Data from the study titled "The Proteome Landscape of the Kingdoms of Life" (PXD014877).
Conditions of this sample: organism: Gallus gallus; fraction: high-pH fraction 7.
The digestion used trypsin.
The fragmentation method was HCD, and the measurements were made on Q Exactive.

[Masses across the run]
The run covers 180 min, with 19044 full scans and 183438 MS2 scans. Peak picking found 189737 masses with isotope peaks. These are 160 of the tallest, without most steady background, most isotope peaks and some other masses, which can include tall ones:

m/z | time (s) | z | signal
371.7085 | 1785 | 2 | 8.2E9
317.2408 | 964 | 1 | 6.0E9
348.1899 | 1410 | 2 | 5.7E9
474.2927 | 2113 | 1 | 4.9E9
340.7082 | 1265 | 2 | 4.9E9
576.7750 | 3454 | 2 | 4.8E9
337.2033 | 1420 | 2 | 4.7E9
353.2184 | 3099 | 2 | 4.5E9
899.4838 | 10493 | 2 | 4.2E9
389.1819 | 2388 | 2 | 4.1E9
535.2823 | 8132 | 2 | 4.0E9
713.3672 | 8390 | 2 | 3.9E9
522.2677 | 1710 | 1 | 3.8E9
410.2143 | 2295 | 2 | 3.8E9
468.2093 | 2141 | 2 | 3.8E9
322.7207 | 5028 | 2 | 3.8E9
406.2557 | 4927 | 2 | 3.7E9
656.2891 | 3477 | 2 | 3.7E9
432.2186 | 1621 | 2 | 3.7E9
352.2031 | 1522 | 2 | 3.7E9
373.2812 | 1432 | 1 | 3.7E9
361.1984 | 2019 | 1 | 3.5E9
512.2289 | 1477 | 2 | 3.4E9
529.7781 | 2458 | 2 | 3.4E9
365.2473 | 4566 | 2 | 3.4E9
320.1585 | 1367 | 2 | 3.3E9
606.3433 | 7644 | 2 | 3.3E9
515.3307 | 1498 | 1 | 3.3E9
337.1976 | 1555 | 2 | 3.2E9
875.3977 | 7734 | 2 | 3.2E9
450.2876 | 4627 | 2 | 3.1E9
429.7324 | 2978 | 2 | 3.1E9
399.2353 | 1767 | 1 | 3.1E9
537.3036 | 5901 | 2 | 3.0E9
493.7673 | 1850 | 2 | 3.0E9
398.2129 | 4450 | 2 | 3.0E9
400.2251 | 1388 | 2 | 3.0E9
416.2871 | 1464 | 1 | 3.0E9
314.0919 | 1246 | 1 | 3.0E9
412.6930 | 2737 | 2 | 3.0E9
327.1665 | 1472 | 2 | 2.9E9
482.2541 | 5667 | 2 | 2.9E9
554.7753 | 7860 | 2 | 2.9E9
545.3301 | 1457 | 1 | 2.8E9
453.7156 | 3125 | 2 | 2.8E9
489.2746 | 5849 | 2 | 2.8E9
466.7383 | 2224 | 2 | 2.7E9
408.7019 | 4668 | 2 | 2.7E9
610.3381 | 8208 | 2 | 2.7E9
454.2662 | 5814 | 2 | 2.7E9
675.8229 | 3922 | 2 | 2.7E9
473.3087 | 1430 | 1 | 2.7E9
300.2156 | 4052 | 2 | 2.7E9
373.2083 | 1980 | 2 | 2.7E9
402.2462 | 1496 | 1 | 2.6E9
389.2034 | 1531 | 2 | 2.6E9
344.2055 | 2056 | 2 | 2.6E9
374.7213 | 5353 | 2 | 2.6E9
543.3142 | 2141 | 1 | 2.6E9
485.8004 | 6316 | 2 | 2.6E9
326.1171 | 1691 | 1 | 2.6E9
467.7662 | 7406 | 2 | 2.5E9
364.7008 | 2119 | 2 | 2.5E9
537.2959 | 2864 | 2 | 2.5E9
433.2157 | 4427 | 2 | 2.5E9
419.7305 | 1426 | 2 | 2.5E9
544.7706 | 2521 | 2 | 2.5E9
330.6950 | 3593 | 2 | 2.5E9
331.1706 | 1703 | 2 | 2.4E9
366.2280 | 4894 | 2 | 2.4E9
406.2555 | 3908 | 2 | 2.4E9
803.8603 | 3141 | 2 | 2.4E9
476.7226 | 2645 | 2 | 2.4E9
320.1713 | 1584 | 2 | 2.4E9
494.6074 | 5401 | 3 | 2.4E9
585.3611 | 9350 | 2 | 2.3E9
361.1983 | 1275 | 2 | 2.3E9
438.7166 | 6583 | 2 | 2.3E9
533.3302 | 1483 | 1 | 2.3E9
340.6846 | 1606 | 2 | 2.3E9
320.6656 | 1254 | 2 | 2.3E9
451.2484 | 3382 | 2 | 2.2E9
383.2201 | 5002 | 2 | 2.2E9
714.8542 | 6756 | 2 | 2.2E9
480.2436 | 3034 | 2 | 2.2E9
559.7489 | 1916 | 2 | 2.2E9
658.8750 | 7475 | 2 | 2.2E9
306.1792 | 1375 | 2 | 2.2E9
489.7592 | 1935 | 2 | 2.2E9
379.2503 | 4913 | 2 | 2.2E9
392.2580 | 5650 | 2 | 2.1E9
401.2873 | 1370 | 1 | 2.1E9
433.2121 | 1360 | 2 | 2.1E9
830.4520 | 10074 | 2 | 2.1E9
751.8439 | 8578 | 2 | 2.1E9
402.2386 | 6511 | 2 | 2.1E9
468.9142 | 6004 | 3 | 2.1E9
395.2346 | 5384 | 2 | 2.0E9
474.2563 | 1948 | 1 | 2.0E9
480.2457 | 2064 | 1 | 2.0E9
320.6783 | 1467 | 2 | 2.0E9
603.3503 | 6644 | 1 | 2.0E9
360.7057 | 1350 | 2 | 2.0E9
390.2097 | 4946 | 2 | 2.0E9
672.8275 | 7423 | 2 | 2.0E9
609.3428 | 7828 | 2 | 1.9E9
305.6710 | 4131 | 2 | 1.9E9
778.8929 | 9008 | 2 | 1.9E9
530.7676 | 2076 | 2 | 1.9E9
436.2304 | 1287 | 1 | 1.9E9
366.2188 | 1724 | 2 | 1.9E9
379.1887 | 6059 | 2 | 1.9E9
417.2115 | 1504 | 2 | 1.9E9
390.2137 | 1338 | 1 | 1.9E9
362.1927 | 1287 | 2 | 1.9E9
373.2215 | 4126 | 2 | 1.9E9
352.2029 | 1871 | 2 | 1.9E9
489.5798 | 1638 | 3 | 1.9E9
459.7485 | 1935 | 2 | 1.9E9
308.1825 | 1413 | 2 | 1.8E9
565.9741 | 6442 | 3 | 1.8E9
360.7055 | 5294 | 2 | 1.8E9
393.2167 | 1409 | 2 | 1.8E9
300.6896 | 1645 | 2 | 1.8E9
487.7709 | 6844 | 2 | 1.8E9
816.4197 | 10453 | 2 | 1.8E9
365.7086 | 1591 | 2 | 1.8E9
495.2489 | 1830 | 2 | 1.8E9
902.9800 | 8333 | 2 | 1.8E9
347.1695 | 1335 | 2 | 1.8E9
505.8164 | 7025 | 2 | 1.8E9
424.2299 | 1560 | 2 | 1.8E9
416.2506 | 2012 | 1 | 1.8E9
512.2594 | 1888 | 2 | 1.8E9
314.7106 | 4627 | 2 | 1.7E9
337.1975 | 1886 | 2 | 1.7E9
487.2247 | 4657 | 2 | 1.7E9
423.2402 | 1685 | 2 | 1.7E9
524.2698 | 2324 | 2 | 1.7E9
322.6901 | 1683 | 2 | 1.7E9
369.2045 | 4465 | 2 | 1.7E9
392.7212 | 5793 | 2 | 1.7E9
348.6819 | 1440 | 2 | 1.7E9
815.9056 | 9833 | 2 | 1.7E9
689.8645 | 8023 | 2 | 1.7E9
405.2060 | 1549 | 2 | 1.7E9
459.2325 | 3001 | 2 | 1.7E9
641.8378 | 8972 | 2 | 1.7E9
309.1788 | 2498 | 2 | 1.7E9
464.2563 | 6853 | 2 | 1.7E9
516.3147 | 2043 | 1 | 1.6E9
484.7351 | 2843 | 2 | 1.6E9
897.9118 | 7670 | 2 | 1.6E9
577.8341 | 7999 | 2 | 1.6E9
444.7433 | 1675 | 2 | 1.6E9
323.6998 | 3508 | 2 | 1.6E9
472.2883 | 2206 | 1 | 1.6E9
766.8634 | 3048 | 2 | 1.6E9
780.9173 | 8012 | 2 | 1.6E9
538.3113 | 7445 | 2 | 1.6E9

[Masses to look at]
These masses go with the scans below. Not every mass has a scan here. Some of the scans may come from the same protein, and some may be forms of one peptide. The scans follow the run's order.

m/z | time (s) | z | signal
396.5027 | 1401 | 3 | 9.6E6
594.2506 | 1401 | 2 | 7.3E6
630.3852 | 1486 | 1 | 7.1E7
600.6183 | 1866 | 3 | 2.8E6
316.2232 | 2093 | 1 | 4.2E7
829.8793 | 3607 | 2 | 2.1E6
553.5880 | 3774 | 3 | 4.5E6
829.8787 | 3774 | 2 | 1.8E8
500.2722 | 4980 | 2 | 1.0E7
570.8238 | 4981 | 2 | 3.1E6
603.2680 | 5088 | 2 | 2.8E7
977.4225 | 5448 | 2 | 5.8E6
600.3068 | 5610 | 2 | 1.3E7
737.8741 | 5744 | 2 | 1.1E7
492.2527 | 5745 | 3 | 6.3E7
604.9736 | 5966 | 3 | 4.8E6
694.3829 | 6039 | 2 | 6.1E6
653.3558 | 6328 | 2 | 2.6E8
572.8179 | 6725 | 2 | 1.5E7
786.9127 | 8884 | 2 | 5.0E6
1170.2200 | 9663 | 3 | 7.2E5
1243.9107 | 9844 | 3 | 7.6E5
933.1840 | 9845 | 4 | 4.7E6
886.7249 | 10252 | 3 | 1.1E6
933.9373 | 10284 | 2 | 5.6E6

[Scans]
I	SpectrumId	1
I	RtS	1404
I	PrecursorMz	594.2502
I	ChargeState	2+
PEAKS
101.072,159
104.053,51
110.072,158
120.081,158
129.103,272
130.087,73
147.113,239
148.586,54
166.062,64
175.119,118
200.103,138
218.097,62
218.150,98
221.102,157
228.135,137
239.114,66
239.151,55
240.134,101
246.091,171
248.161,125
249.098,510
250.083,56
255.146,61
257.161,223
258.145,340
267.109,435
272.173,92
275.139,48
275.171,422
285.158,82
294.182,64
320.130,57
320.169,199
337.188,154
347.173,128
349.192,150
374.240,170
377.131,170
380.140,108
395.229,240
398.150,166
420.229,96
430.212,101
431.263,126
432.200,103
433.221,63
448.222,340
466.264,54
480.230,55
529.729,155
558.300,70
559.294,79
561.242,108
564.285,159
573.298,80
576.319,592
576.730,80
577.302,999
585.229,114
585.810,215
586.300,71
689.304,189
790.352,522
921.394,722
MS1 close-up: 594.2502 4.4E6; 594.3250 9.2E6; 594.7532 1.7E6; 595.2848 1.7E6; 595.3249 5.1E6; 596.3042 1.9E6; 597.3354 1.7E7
Ranking: {"EHMTQEC[Carbamidomethyl]PR": 0.99}
From: TNF receptor-associated factor (TRAF6, A0A090I469)
Peak identities:
ion	m/z
imm. Q	101.072
imm. M	104.053
imm. H	110.072
y1	175.119
a2	239.114
b2-H2O	249.098
y2-NH3	255.146
b2	267.109
y2	272.173
b3-H2O	380.140
b3	398.150
y3	432.200
y8^2+	529.729
y4	561.242
y5	689.304
y6	790.352
y7	921.394

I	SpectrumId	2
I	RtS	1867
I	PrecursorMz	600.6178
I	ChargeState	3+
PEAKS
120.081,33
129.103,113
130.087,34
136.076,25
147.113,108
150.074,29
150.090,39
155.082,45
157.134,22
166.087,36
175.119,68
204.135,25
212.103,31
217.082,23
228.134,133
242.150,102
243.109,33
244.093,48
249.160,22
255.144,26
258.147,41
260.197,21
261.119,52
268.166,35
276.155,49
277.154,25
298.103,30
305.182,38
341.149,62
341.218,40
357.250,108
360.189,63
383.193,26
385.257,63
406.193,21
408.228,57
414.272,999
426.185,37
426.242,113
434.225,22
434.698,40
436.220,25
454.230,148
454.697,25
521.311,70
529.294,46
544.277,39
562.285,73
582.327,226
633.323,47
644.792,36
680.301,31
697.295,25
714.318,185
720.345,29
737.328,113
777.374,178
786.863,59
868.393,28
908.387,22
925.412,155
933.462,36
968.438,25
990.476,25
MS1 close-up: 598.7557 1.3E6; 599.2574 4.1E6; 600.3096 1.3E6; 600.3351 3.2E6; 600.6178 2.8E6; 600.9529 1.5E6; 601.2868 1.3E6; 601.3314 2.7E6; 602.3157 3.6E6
Ranking: {"GGIVNASK[Carbamidomethyl]EEHETDEK": 0.15, "GGIVNASKEEH[Carbamidomethyl]ETDEK": 0.15}
Positional isomers that this scan does not fully resolve.
From: U2 snRNP-associated SURP motif-containing protein (U2SURP, A0A8V0YTU7), if the peptide is right
Peak identities (top candidate):
ion	m/z
y1-H2O	129.103
y1-NH3	130.087
y1	147.113
b3	228.134
y2-H2O	258.147
y2	276.155
y10^2+	644.792
y11^2+	680.301
y12^2+	737.328
y13^2+	786.863

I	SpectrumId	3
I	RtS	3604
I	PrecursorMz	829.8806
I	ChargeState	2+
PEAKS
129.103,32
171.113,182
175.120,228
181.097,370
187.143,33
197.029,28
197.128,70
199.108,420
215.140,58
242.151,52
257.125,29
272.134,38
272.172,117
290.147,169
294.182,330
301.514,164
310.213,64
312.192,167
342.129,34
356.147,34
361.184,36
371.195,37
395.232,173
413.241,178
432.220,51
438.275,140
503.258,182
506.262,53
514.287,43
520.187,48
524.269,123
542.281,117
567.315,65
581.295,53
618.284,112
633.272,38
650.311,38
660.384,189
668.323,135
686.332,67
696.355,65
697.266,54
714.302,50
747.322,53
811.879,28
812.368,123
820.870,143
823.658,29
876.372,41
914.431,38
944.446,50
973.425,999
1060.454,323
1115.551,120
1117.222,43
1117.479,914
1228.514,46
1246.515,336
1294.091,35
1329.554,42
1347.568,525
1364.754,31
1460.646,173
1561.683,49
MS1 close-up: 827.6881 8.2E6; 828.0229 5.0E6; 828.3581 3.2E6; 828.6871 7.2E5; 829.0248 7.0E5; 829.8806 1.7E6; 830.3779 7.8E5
Ranking: {"PTLTEGSPEEDAAADR": 0.99}
From: Macrophage-capping protein (CAPG, A0A8V0ZG34)
Peak identities:
ion	m/z
a2	171.113
y1	175.120
b2-H2O	181.097
internal TL-CO	187.143
internal TL-H2O	197.128
b2	199.108
internal TL	215.140
y2-H2O	272.134
y2	290.147
b3-H2O	294.182
b3	312.192
internal PEE	356.147
y3	361.184
b4-H2O	395.232
b4	413.241
y4	432.220
y5	503.258
a5	514.287
b5-H2O	524.269
b5	542.281
b6-H2O	581.295
y6	618.284
b7-H2O	668.323
b7	686.332
y7	747.322
precursor-H2O^2+	820.870
y8	876.372
y9	973.425
y10	1060.454
y11	1117.479
y12-H2O	1228.514
y12	1246.515
y13-H2O	1329.554
y13	1347.568
y14	1460.646

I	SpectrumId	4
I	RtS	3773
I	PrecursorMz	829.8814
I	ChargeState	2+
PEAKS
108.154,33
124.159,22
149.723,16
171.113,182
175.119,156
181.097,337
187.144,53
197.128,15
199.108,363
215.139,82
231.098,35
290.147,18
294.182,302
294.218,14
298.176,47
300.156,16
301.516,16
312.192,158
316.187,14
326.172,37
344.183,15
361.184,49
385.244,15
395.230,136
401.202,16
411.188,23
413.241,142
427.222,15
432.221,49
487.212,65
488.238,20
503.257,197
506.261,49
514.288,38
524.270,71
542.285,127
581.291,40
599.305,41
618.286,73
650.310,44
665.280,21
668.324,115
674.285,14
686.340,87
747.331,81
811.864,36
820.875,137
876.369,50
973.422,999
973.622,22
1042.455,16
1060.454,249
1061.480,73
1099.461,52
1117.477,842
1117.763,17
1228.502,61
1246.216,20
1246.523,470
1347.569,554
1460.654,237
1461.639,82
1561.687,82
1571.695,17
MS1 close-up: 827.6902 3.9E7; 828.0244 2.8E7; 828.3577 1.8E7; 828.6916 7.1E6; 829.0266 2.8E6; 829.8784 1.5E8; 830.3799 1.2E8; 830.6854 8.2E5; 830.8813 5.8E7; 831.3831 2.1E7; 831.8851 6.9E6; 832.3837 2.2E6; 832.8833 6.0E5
Same precursor as scan 3, but 3 min later. Recurring here: that scan's y7, y8, y9, y10, y11, y12, y13 and y14.
Ranking: {"PTLTEGSPEEDAAADR": 0.99}
From: Macrophage-capping protein (CAPG, A0A8V0ZG34)
Peak identities:
ion	m/z
a2	171.113
y1	175.119
b2-H2O	181.097
internal TL-CO	187.144
internal TL-H2O	197.128
b2	199.108
internal TL	215.139
internal TE	231.098
y2	290.147
b3-H2O	294.182
internal TLT-H2O	298.176
b3	312.192
internal TLT	316.187
internal LTE-H2O	326.172
internal LTE	344.183
y3	361.184
a4	385.244
b4-H2O	395.230
internal LTEG	401.202
b4	413.241
y4	432.221
y9^2+	487.212
y5	503.257
a5	514.288
b5-H2O	524.270
b5	542.285
b6-H2O	581.291
b6	599.305
y6	618.286
y13-H2O^2+	665.280
b7-H2O	668.324
y13^2+	674.285
b7	686.340
y7	747.331
precursor-H2O^2+	820.875
y8	876.369
y9	973.422
y10-H2O	1042.455
y10	1060.454
y11-H2O	1099.461
y11	1117.477
y12-H2O	1228.502
y12	1246.523
y13	1347.569
y14	1460.654
y15	1561.687

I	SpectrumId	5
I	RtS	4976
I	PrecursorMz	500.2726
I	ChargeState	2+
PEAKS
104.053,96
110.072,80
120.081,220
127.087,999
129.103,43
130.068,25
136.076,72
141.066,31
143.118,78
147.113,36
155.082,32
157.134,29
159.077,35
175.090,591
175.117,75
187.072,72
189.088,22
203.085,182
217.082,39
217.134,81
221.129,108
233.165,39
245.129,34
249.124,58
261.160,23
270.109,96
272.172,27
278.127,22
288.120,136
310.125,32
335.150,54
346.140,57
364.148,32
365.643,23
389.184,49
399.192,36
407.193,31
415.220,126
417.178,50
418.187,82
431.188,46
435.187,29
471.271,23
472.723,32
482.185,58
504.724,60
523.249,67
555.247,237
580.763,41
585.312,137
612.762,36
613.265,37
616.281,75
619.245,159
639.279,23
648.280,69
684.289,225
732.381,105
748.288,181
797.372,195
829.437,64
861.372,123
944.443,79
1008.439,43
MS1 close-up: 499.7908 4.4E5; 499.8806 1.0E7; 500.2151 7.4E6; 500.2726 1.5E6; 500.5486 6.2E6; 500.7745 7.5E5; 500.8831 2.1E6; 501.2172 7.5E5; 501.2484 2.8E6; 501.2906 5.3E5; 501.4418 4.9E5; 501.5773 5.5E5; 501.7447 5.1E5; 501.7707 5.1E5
Ranking: {"GLPFNAQPR": 0.90}
From: U2 snRNP-associated SURP motif-containing protein (U2SURP, A0A8V0YTU7)
Peak identities:
ion	m/z
imm. F	120.081
a2	143.118
y1	175.117
y2	272.172
y7^2+	415.220
y4	471.271
y5	585.312
y6	732.381
y7	829.437

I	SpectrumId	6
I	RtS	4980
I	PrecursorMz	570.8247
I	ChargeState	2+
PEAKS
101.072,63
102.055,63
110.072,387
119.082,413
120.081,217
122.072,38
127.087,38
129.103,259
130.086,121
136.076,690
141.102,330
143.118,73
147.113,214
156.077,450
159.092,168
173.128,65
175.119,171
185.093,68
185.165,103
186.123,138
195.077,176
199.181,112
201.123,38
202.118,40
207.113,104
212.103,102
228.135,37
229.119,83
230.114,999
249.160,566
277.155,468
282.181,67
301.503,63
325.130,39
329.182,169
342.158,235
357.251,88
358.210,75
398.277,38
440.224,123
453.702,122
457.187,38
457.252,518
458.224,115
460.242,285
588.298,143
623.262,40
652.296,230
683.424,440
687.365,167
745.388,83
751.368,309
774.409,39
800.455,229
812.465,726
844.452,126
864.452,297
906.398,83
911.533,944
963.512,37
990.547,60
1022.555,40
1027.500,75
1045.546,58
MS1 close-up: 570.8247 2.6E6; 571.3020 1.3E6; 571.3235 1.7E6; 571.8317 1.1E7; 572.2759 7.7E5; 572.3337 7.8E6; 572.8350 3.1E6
Ranking: {"TQVEILPQGR": 0.98}
From: Macrophage-capping protein (CAPG, A0A8V0ZG34)
Peak identities:
ion	m/z
imm. Q	101.072
imm. E	102.055
y1	175.119
a2	202.118
b2-H2O	212.103
b2	230.114
y5-NH3^2+	277.155
b3	329.182
y4-NH3	440.224
y4	457.252
b4	458.224
y6	683.424
y7	812.465
y8	911.533
y9-NH3	1022.555

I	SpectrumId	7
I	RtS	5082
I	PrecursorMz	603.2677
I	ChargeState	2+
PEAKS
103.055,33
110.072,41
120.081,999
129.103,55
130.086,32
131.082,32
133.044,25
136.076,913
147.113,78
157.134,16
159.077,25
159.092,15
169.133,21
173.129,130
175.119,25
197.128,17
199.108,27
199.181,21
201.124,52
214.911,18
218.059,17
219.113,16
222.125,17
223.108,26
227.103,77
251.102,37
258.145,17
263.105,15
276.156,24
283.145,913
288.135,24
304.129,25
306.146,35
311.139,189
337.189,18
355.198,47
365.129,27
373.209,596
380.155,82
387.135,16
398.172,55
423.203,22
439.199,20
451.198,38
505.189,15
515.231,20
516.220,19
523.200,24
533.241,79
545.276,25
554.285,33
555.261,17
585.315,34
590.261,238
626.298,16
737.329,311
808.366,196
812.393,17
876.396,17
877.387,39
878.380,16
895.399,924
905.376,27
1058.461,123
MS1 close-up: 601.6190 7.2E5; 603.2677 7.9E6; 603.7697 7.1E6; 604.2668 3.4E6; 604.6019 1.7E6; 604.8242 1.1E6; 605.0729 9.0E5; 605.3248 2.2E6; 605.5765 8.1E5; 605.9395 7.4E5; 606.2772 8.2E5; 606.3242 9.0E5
Ranking: {"FYSAFGC[Carbamidomethyl]PEK": 0.99}
From: TNF receptor-associated factor (TRAF6, A0A090I469)
Peak identities:
ion	m/z
imm. F	120.081
y1-H2O	129.103
y1-NH3	130.086
internal SA-CO	131.082
imm. C(cam)	133.044
imm. Y	136.076
y1	147.113
internal SA	159.077
internal PE-CO	199.108
internal GC[Carbamidomethyl]	218.059
internal AF	219.113
internal YS-CO	223.108
internal PE	227.103
internal YS	251.102
y2-H2O	258.145
y2	276.156
a2	283.145
internal SAF-H2O	288.135
internal SAF	306.146
b2	311.139
y3-H2O	355.198
internal FGC[Carbamidomethyl]	365.129
y3	373.209
internal C[Carbamidomethyl]PE	387.135
b3	398.172
y8-H2O^2+	439.199
b4-H2O	451.198
y4-H2O	515.231
y4	533.241
y5	590.261
y6	737.329
y7	808.366
y8-H2O	877.387
y8-NH3	878.380
y8	895.399
y9	1058.461

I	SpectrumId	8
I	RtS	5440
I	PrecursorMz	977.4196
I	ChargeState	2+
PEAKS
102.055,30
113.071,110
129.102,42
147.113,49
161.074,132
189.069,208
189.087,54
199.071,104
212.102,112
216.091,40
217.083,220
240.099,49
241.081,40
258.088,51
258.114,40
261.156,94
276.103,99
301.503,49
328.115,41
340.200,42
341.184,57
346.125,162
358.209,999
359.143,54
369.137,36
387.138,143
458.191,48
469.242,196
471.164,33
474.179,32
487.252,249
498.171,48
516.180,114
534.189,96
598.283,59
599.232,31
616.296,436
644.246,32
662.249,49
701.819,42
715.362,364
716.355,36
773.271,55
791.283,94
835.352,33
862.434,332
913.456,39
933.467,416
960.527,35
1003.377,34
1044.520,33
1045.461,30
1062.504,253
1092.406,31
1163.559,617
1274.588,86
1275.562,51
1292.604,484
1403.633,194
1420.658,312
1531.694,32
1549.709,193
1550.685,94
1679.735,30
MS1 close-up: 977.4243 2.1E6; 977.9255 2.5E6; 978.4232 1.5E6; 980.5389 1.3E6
Ranking: {"GMSEEQETEAFVEEPNK": 0.99}
From: U2 snRNP-associated SURP motif-containing protein (U2SURP, A0A8V0YTU7)
Peak identities:
ion	m/z
imm. E	102.055
y1-H2O	129.102
y1	147.113
a2	161.074
b2	189.069
internal SE-CO	189.087
internal SE-H2O	199.071
internal PN	212.102
internal SE	217.083
b3-H2O	258.088
y2	261.156
b3	276.103
internal SEE-H2O	328.115
y3-H2O	340.200
y3-NH3	341.184
internal SEE	346.125
y3	358.209
b4-H2O	387.138
y4-H2O	469.242
y4	487.252
b5-H2O	516.180
b5	534.189
y5-H2O	598.283
y5	616.296
b6-H2O	644.246
b6	662.249
y12-H2O^2+	701.819
y6	715.362
b7-H2O	773.271
b7	791.283
y7	862.434
y8	933.467
b9-H2O	1003.377
y9	1062.504
b10	1092.406
y10	1163.559
y11-H2O	1274.588
y11-NH3	1275.562
y11	1292.604
y12-NH3	1403.633
y12	1420.658
y13-H2O	1531.694
y13	1549.709

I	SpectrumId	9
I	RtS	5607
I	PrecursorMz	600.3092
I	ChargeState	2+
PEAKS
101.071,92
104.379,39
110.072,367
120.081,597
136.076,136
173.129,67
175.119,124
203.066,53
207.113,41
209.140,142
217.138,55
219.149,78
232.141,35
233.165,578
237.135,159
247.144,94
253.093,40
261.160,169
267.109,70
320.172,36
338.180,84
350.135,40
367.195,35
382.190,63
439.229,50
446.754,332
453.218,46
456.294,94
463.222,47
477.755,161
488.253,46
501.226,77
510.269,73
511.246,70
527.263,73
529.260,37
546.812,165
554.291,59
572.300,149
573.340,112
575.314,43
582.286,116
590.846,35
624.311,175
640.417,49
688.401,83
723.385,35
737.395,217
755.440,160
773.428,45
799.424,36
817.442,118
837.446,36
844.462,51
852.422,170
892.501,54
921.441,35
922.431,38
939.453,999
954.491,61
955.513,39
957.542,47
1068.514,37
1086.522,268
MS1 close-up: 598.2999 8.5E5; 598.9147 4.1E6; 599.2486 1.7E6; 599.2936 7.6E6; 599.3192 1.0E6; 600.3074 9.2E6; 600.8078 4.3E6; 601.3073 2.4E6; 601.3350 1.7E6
Ranking: {"IFSDLNATYR": 0.99}
From: U2 snRNP-associated SURP motif-containing protein (U2SURP, A0A8V0YTU7)
Peak identities:
ion	m/z
imm. F	120.081
imm. Y	136.076
y1	175.119
internal SD	203.066
a2	233.165
b2	261.160
y2-H2O	320.172
y2	338.180
internal FSD	350.135
y3	439.229
b4	463.222
y4	510.269
y5	624.311
y6	737.395
y7	852.422
y8-H2O	921.441
y8-NH3	922.431
y8	939.453
y9-H2O	1068.514
y9	1086.522

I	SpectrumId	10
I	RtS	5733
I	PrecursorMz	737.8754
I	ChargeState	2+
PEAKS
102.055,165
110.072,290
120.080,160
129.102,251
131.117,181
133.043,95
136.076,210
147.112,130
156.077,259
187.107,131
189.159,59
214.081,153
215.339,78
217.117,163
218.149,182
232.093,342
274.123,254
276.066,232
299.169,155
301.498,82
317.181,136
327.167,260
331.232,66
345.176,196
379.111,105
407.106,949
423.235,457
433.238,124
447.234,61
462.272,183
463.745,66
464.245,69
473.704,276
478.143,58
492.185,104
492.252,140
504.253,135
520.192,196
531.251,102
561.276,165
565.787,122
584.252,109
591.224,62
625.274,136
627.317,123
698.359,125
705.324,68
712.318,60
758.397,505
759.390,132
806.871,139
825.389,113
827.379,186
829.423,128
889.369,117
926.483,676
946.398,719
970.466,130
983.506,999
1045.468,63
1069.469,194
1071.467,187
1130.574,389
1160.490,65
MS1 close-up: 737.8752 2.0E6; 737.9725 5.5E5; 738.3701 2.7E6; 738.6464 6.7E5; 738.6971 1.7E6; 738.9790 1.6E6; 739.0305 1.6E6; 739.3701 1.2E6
Ranking: {"SGSLFGPAPTHPGLH": 0.99}
From: Macrophage-capping protein (CAPG, A0A8V0ZG34)
Peak identities:
ion	m/z
imm. H	110.072
imm. F	120.080
y1	156.077
b3-H2O	214.081
b3	232.093
a4	317.181
b4-H2O	327.167
b4	345.176
y4	423.235
y9^2+	463.745
y9^2+ isotope	464.245
internal PAPTH	504.253
b6-H2O	531.251
y11^2+	565.787
y7	758.397
y8	829.423
y9	926.483
y10	983.506
y11	1130.574

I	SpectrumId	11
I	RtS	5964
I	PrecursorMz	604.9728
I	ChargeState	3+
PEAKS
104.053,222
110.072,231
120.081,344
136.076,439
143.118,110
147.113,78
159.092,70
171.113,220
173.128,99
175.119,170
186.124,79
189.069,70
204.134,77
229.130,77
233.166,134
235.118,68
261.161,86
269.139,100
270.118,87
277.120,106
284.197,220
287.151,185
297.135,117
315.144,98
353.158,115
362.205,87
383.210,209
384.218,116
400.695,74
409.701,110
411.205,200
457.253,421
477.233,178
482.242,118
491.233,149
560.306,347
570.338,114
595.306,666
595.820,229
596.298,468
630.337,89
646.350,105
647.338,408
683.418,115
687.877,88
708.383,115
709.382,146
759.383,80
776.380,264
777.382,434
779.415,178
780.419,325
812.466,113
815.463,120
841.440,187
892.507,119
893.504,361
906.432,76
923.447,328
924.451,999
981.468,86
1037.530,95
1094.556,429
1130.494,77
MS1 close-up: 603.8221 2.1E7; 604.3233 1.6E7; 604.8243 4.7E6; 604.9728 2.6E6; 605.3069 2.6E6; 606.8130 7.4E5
Compared with scan 6, the neutral mass is about 672.26 Da heavier. Shared peaks include that scan's y1, y4, y6 and y7. Shifted by that mass: that scan's b4 to 1130.494 (b10 here).
Ranking: {"MGYSPHTQVEILPQGR": 0.99}
From: Macrophage-capping protein (CAPG, A0A8V0ZG34)
Peak identities:
ion	m/z
imm. M	104.053
imm. H	110.072
imm. Y	136.076
y1	175.119
b2	189.069
y4^2+	229.130
y4	457.253
y5	570.338
y6	683.418
y12^2+	687.877
y7	812.466
y15^2+	841.440
b10	1130.494
Probable co-eluting peptide: IGIFESPTGTGK, charge 2, m/z 603.82; its peaks: y1 147.113, b2 171.113, y2 204.134, b3 284.197, y4 362.205, b5 560.306, b6 647.338, y8 776.380, y9 923.447

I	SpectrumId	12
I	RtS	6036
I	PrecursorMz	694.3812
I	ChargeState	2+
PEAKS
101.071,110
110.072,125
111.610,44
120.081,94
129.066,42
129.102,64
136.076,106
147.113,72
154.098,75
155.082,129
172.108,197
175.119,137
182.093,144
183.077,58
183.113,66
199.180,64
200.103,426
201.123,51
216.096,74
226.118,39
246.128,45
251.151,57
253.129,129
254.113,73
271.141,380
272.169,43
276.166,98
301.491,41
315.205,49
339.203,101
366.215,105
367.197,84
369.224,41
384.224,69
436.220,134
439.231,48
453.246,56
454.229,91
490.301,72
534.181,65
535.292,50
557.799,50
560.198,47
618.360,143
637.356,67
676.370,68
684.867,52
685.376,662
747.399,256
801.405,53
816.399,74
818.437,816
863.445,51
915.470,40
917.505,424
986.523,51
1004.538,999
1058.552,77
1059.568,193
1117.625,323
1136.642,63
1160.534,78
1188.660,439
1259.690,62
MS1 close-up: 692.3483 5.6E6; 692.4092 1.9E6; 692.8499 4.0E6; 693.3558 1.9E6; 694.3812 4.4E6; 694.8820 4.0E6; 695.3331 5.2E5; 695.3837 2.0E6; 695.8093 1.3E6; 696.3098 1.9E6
Ranking: {"QAALSVAEQTITR": 0.99}
From: Macrophage-capping protein (CAPG, A0A8V0ZG34)
Peak identities:
ion	m/z
a1	101.071
a2	172.108
y1	175.119
b2-H2O	182.093
b2-NH3	183.077
internal LS-H2O	183.113
b2	200.103
internal LS	201.123
b3-H2O	253.129
b3-NH3	254.113
b3	271.141
y2	276.166
b4-H2O	366.215
b4-NH3	367.197
b4	384.224
b5-H2O	453.246
b5-NH3	454.229
y4	490.301
y5	618.360
precursor-H2O^2+	685.376
y6	747.399
y7-NH3	801.405
y7	818.437
y8	917.505
y9-H2O	986.523
y9	1004.538
y10	1117.625
y11	1188.660
y12	1259.690

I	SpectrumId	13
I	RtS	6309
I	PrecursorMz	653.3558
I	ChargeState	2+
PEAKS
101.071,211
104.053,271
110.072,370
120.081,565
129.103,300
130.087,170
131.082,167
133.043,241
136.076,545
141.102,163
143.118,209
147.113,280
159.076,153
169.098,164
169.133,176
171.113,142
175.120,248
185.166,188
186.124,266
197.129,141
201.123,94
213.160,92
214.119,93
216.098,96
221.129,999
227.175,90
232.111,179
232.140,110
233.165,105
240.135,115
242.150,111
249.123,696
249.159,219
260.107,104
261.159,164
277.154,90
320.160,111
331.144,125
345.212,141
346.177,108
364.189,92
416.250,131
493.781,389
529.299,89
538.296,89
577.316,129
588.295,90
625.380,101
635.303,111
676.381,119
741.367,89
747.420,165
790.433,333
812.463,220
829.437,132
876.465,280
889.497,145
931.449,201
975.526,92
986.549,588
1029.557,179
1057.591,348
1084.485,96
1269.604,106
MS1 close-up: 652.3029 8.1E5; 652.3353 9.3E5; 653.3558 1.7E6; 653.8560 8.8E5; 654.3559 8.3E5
Ranking: {"LYSILQGDAPTK": 0.99}
From: U2 snRNP-associated SURP motif-containing protein (U2SURP, A0A8V0YTU7)
Peak identities:
ion	m/z
imm. Q	101.071
y1-H2O	129.103
y1-NH3	130.087
imm. Y	136.076
y1	147.113
a2	249.159
b2	277.154
y3	345.212
b3-H2O	346.177
b3	364.189
y4	416.250
y6	588.295
y8	829.437
y10	1029.557
Probable co-eluting peptide: AVC[Carbamidomethyl]VEAGM[Oxidation]LALR, charge 2, m/z 653.33; its peaks: b2 171.113, y1 175.120, b3 331.144, y6 676.381, y7 747.420, y9 975.526

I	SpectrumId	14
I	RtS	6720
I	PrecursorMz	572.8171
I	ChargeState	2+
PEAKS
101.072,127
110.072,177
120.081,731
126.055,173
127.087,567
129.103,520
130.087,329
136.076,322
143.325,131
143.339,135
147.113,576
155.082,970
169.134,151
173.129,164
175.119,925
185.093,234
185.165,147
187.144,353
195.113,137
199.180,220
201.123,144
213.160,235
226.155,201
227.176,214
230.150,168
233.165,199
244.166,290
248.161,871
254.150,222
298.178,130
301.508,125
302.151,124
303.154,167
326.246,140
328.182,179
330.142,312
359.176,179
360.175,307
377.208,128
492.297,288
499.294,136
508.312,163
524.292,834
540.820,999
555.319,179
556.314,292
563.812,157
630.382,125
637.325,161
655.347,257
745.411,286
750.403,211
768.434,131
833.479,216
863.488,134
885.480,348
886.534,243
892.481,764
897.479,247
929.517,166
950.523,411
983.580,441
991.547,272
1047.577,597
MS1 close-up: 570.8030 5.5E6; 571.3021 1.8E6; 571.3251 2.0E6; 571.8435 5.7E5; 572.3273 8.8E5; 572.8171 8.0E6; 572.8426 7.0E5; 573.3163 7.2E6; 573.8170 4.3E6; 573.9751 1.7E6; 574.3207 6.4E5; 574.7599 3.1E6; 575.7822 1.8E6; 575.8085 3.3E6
Ranking: {"PPSLLM[Oxidation]IETK": 0.99}
From: U2 snRNP-associated SURP motif-containing protein (U2SURP, A0A8V0YTU7)
Peak identities:
ion	m/z
y1-H2O	129.103
y1-NH3	130.087
y1	147.113
b2	195.113
y2-H2O	230.150
y2	248.161
a3	254.150
internal PSL	298.178
y3-NH3	360.175
y3	377.208
y9-CH4SO^2+	492.297
b5	508.312
y9^2+	524.292
precursor-CH4SO^2+	540.820
precursor-H2O^2+	563.812
y5	637.325
b6	655.347
y6	750.403
b7	768.434
b8-CH4SO	833.479
y7	863.488
b8	897.479
y8	950.523
y9-CH4SO	983.580
y9	1047.577

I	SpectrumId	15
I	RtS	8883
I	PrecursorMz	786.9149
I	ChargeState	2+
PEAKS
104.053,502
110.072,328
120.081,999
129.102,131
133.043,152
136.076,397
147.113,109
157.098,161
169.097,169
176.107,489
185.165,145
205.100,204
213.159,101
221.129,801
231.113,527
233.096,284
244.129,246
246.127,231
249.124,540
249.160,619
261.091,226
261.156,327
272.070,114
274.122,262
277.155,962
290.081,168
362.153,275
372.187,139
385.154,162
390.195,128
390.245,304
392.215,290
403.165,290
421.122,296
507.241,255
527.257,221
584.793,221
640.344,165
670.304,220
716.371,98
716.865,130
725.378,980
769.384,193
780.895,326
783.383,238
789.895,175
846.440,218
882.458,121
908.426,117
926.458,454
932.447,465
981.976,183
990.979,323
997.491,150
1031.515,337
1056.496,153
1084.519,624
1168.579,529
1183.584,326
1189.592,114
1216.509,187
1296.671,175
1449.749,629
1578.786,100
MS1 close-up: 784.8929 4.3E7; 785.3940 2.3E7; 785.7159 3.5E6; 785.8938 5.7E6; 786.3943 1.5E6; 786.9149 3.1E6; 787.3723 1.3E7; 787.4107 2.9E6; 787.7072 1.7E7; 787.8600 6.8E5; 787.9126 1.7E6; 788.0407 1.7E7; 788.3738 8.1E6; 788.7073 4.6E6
Ranking: {"LYLVSDVLYN[Deamidated]SSAK": 0.99}
From: U2 snRNP-associated SURP motif-containing protein (U2SURP, A0A8V0YTU7)
Peak identities:
ion	m/z
y1-H2O	129.102
imm. Y	136.076
y1	147.113
a2	249.160
b2	277.155
b3	390.245
y4	392.215
y5	507.241
y6	670.304
y7	783.383
y8	882.458
y9	997.491
y10	1084.519
y11	1183.584
y12	1296.671

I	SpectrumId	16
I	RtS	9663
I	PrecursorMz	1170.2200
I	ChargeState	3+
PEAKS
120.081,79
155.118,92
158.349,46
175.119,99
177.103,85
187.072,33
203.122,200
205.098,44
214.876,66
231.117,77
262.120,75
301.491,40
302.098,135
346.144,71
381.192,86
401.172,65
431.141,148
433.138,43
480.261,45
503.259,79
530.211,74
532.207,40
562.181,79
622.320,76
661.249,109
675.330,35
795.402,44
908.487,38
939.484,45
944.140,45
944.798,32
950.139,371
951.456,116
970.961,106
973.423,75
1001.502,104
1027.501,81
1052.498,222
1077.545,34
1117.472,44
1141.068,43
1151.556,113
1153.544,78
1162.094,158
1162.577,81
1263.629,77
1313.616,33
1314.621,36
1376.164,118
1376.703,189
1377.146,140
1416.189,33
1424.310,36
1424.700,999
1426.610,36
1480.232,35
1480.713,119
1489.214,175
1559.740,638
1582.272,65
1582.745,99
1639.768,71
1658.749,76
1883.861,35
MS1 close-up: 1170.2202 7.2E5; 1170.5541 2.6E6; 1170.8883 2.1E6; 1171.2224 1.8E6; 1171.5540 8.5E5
Compared with scan 4, the neutral mass is about 1849.89 Da heavier. The peaks in common include scan 4's y1, y5, y9 and y11.
Ranking: {"VMDGEEPPEMLQVLGPKPTLTEGSPEEDAAADR": 0.90}
From: Macrophage-capping protein (CAPG, A0A8V0ZG34)
Peak identities:
ion	m/z
y1	175.119
internal GE	187.072
a2	203.122
b2	231.117
internal DGE	302.098
b3	346.144
internal DGEE	431.141
internal MDGE	433.138
y5	503.259
b5	532.207
b6	661.249
y19^2+	970.961
y9	973.423
y20^2+	1027.501
y11	1117.472
y22^2+	1141.068
y26^2+	1376.164
y27-NH3^2+	1416.189
y27^2+	1424.700
y28-H2O^2+	1480.232
y28-NH3^2+	1480.713
y28^2+	1489.214
y30^2+	1582.272
y31^2+	1639.768
y16	1658.749

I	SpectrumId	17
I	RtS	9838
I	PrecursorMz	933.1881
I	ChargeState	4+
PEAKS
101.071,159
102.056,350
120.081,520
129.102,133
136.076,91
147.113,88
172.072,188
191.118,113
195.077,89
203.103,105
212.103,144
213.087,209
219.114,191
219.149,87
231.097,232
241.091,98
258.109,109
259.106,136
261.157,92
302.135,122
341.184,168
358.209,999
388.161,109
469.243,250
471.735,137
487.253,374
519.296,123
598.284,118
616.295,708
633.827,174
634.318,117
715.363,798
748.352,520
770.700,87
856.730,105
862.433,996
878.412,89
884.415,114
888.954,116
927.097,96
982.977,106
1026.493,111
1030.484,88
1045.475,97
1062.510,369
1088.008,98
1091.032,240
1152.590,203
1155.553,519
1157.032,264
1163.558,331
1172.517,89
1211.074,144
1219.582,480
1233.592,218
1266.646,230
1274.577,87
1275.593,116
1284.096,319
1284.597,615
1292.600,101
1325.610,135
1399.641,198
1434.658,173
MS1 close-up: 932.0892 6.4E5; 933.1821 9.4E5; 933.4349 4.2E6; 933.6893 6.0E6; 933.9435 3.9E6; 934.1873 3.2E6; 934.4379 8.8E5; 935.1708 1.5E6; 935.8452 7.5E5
Relative to scan 8, the neutral mass is about 1775.90 Da heavier. Shared peaks include scan 8's y3, y4, y5, y6, y7, y9, y10 and y11.
Ranking: {"NGSFWRPPPLNPYLHGMSEEQETEAFVEEPNK": 0.99}
From: U2 snRNP-associated SURP motif-containing protein (U2SURP, A0A8V0YTU7)
Peak identities:
ion	m/z
imm. Q	101.071
imm. E	102.056
imm. F	120.081
y1-H2O	129.102
imm. Y	136.076
y1	147.113
b2	172.072
internal AF-CO	191.118
internal ET-CO	203.103
internal NP	212.103
internal ET-H2O	213.087
internal AF	219.114
internal ET	231.097
b3-H2O	241.091
internal EQ	258.109
b3	259.106
y2	261.157
internal TEA	302.135
y3-NH3	341.184
y3	358.209
b4-H2O	388.161
y4-H2O	469.243
b8^2+	471.735
y4	487.253
internal PPPLN	519.296
y5-H2O	598.284
y5	616.295
b11^2+	633.827
y6	715.363
b6	748.352
b20^3+	770.700
y7	862.433
b15^2+	888.954
b17^2+	982.977
b18^2+	1026.493
y9-NH3	1045.475
y9	1062.510
b19^2+	1091.032
b10	1152.590
b20^2+	1155.553
y10	1163.558
b21-NH3^2+	1211.074
b21^2+	1219.582
b11	1266.646
y11-H2O	1274.577
y11-NH3	1275.593
b22^2+	1284.096
b22^2+ isotope	1284.597
y11	1292.600
b23-H2O^2+	1325.610
b25^2+	1434.658

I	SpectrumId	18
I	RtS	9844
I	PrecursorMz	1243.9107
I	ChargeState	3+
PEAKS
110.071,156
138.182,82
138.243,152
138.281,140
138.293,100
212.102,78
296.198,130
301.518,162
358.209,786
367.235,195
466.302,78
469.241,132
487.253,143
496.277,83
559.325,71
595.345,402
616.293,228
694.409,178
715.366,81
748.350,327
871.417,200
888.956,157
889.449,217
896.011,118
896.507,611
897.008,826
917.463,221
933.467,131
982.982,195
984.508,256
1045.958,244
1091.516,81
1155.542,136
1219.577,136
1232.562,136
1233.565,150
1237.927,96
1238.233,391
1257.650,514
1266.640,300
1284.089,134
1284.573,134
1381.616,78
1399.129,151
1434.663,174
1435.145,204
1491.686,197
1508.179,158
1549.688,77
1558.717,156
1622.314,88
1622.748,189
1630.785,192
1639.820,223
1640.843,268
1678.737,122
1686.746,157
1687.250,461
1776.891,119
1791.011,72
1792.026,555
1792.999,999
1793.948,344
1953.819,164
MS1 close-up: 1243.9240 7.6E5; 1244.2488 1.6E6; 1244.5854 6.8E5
Same neutral mass as scan 17, at another charge and at about the same time. Shared peaks include that scan's b20^2+, b21^2+, b22^2+, b25^2+, y3, y4, y5 and y6.
Ranking: {"NGSFWRPPPLNPYLHGMSEEQETEAFVEEPNK": 0.99}
From: U2 snRNP-associated SURP motif-containing protein (U2SURP, A0A8V0YTU7)
Peak identities:
ion	m/z
imm. H	110.071
y3	358.209
y4-H2O	469.241
y4	487.253
y5	616.293
y6	715.366
b6	748.350
b15^2+	888.956
b16^2+	917.463
y8	933.467
b17^2+	982.982
y18^2+	1045.958
b20^2+	1155.542
b21^2+	1219.577
y21^2+	1232.562
precursor-H2O^3+	1237.927
precursor-NH3^3+	1238.233
b11	1266.640
b22^2+	1284.089
b24^2+	1399.129
b25^2+	1434.663
y26^2+	1491.686
b26^2+	1508.179
y13	1549.688
b14	1639.820
y14	1678.737
b29^2+	1686.746
b29^2+ isotope	1687.250
b15	1776.891
y17	1953.819

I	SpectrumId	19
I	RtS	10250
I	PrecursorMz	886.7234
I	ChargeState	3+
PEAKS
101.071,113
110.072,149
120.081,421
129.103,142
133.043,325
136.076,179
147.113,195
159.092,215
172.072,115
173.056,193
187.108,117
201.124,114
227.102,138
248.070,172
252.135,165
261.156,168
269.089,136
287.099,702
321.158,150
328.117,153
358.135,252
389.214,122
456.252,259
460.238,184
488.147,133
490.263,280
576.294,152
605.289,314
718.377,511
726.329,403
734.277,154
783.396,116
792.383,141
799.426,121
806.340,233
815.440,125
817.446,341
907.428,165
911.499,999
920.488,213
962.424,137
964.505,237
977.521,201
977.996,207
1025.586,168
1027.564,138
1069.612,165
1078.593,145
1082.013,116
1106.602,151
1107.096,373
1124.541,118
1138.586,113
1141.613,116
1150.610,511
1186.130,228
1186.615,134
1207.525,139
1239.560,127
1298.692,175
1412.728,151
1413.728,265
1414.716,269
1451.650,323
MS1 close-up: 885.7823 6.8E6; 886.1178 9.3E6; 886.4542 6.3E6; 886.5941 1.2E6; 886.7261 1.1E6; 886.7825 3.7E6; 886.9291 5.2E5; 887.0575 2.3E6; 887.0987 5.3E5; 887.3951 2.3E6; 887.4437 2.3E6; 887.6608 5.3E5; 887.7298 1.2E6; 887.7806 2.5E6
Ranking: {"SC[Carbamidomethyl]PFNQSLLC[Carbamidomethyl]PDDC[Carbamidomethyl]FVLDTGAGGK": 0.99}
From: Macrophage-capping protein (CAPG, A0A8V0ZG34)
Peak identities:
ion	m/z
imm. Q	101.071
imm. F	120.081
y1-H2O	129.103
imm. C(cam)	133.043
y1	147.113
y2-NH3	187.108
b2	248.070
y3	261.156
internal PDD	328.117
y5	389.214
internal C[Carbamidomethyl]PDD	488.147
y6	490.263
y7	605.289
y8	718.377
y14^2+	726.329
y9-H2O	799.426
y15^2+	806.340
y9	817.446
y10	964.505
y11	1124.541
b10	1207.525
y12	1239.560
y14	1451.650

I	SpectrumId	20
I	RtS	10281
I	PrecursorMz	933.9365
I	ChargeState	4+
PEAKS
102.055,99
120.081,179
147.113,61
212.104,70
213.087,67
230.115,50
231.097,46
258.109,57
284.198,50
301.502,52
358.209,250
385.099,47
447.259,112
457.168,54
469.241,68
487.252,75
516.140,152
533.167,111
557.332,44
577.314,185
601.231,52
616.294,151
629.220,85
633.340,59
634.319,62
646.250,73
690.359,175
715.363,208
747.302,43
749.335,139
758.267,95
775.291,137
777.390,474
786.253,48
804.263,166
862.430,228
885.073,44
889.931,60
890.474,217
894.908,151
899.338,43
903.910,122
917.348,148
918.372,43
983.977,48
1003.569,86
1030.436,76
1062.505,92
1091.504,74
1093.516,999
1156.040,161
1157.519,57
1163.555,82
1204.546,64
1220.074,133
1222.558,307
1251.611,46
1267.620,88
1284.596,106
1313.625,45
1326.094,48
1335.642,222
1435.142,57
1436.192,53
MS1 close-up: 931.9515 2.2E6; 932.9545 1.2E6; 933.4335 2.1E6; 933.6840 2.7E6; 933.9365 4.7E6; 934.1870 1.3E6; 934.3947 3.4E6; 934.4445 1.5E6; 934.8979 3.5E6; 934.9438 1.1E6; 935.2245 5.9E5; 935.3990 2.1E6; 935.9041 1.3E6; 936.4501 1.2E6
Ranking: {"N[Deamidated]GSFWRPPPLNPYLHGMSEEQETEAFVEEPNK as its M+2 isotope": 0.90}
From: U2 snRNP-associated SURP motif-containing protein (U2SURP, A0A8V0YTU7)
Peak identities:
ion	m/z
imm. E	102.055
imm. F	120.081
y1	147.113
y3	358.209
y4-H2O	469.241
y4	487.252
y5	616.294
b11^2+	634.319
y6	715.363
b6	749.335
y7	862.430
y9	1062.505
b19^2+	1091.504
b20^2+	1156.040
b30^3+	1157.519
y10	1163.555
b21^2+	1220.074
b11	1267.620
b22^2+	1284.596
b23-H2O^2+	1326.094
b25^2+	1435.142

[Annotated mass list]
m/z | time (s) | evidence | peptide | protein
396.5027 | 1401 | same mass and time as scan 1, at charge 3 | EHMTQEC[Carbamidomethyl]PR | TRAF6
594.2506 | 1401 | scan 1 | EHMTQEC[Carbamidomethyl]PR | TRAF6
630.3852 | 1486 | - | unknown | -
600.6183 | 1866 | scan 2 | GGIVNASK[Carbamidomethyl]EEHETDEK (only a guess) | U2SURP, if the peptide is right
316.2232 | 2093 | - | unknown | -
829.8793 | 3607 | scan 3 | PTLTEGSPEEDAAADR | CAPG
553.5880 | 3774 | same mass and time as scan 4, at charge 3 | PTLTEGSPEEDAAADR | CAPG
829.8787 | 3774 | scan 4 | PTLTEGSPEEDAAADR | CAPG
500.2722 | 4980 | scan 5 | GLPFNAQPR | U2SURP
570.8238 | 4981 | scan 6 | TQVEILPQGR | CAPG
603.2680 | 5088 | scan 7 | FYSAFGC[Carbamidomethyl]PEK | TRAF6
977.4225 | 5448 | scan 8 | GMSEEQETEAFVEEPNK | U2SURP
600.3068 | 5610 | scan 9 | IFSDLNATYR | U2SURP
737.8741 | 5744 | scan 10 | SGSLFGPAPTHPGLH | CAPG
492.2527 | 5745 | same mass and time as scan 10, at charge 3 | SGSLFGPAPTHPGLH | CAPG
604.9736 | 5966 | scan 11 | MGYSPHTQVEILPQGR | CAPG
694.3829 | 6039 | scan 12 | QAALSVAEQTITR | CAPG
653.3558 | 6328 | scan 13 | LYSILQGDAPTK | U2SURP
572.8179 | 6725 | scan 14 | PPSLLM[Oxidation]IETK | U2SURP
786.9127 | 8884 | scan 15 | LYLVSDVLYN[Deamidated]SSAK | U2SURP
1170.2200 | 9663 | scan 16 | VMDGEEPPEMLQVLGPKPTLTEGSPEEDAAADR | CAPG
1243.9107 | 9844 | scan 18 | NGSFWRPPPLNPYLHGMSEEQETEAFVEEPNK | U2SURP
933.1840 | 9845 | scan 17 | NGSFWRPPPLNPYLHGMSEEQETEAFVEEPNK | U2SURP
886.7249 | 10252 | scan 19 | SC[Carbamidomethyl]PFNQSLLC[Carbamidomethyl]PDDC[Carbamidomethyl]FVLDTGAGGK | CAPG
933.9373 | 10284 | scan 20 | N[Deamidated]GSFWRPPPLNPYLHGMSEEQETEAFVEEPNK as its M+2 isotope | U2SURP

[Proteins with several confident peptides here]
- Scans 1 and 7: 2 peptides of TNF receptor-associated factor (TRAF6, A0A090I469). These scans cover residues 179-187 and 246-255 of its 548 residues.
- Scans 3, 4, 6, 10, 11, 12, 16 and 19: 7 peptides of Macrophage-capping protein (CAPG, A0A8V0ZG34). These scans cover residues 153-167, 357-389, 414-437 and 452-480 of its 493 residues.
- Scans 5, 8, 9, 13, 14, 15, 17, 18 and 20: 7 peptides of U2 snRNP-associated SURP motif-containing protein (U2SURP, A0A8V0YTU7). These scans cover residues 136-145, 351-359, 448-459, 470-501, 566-579 and 597-606 of its 998 residues. Scan 2 may belong here too.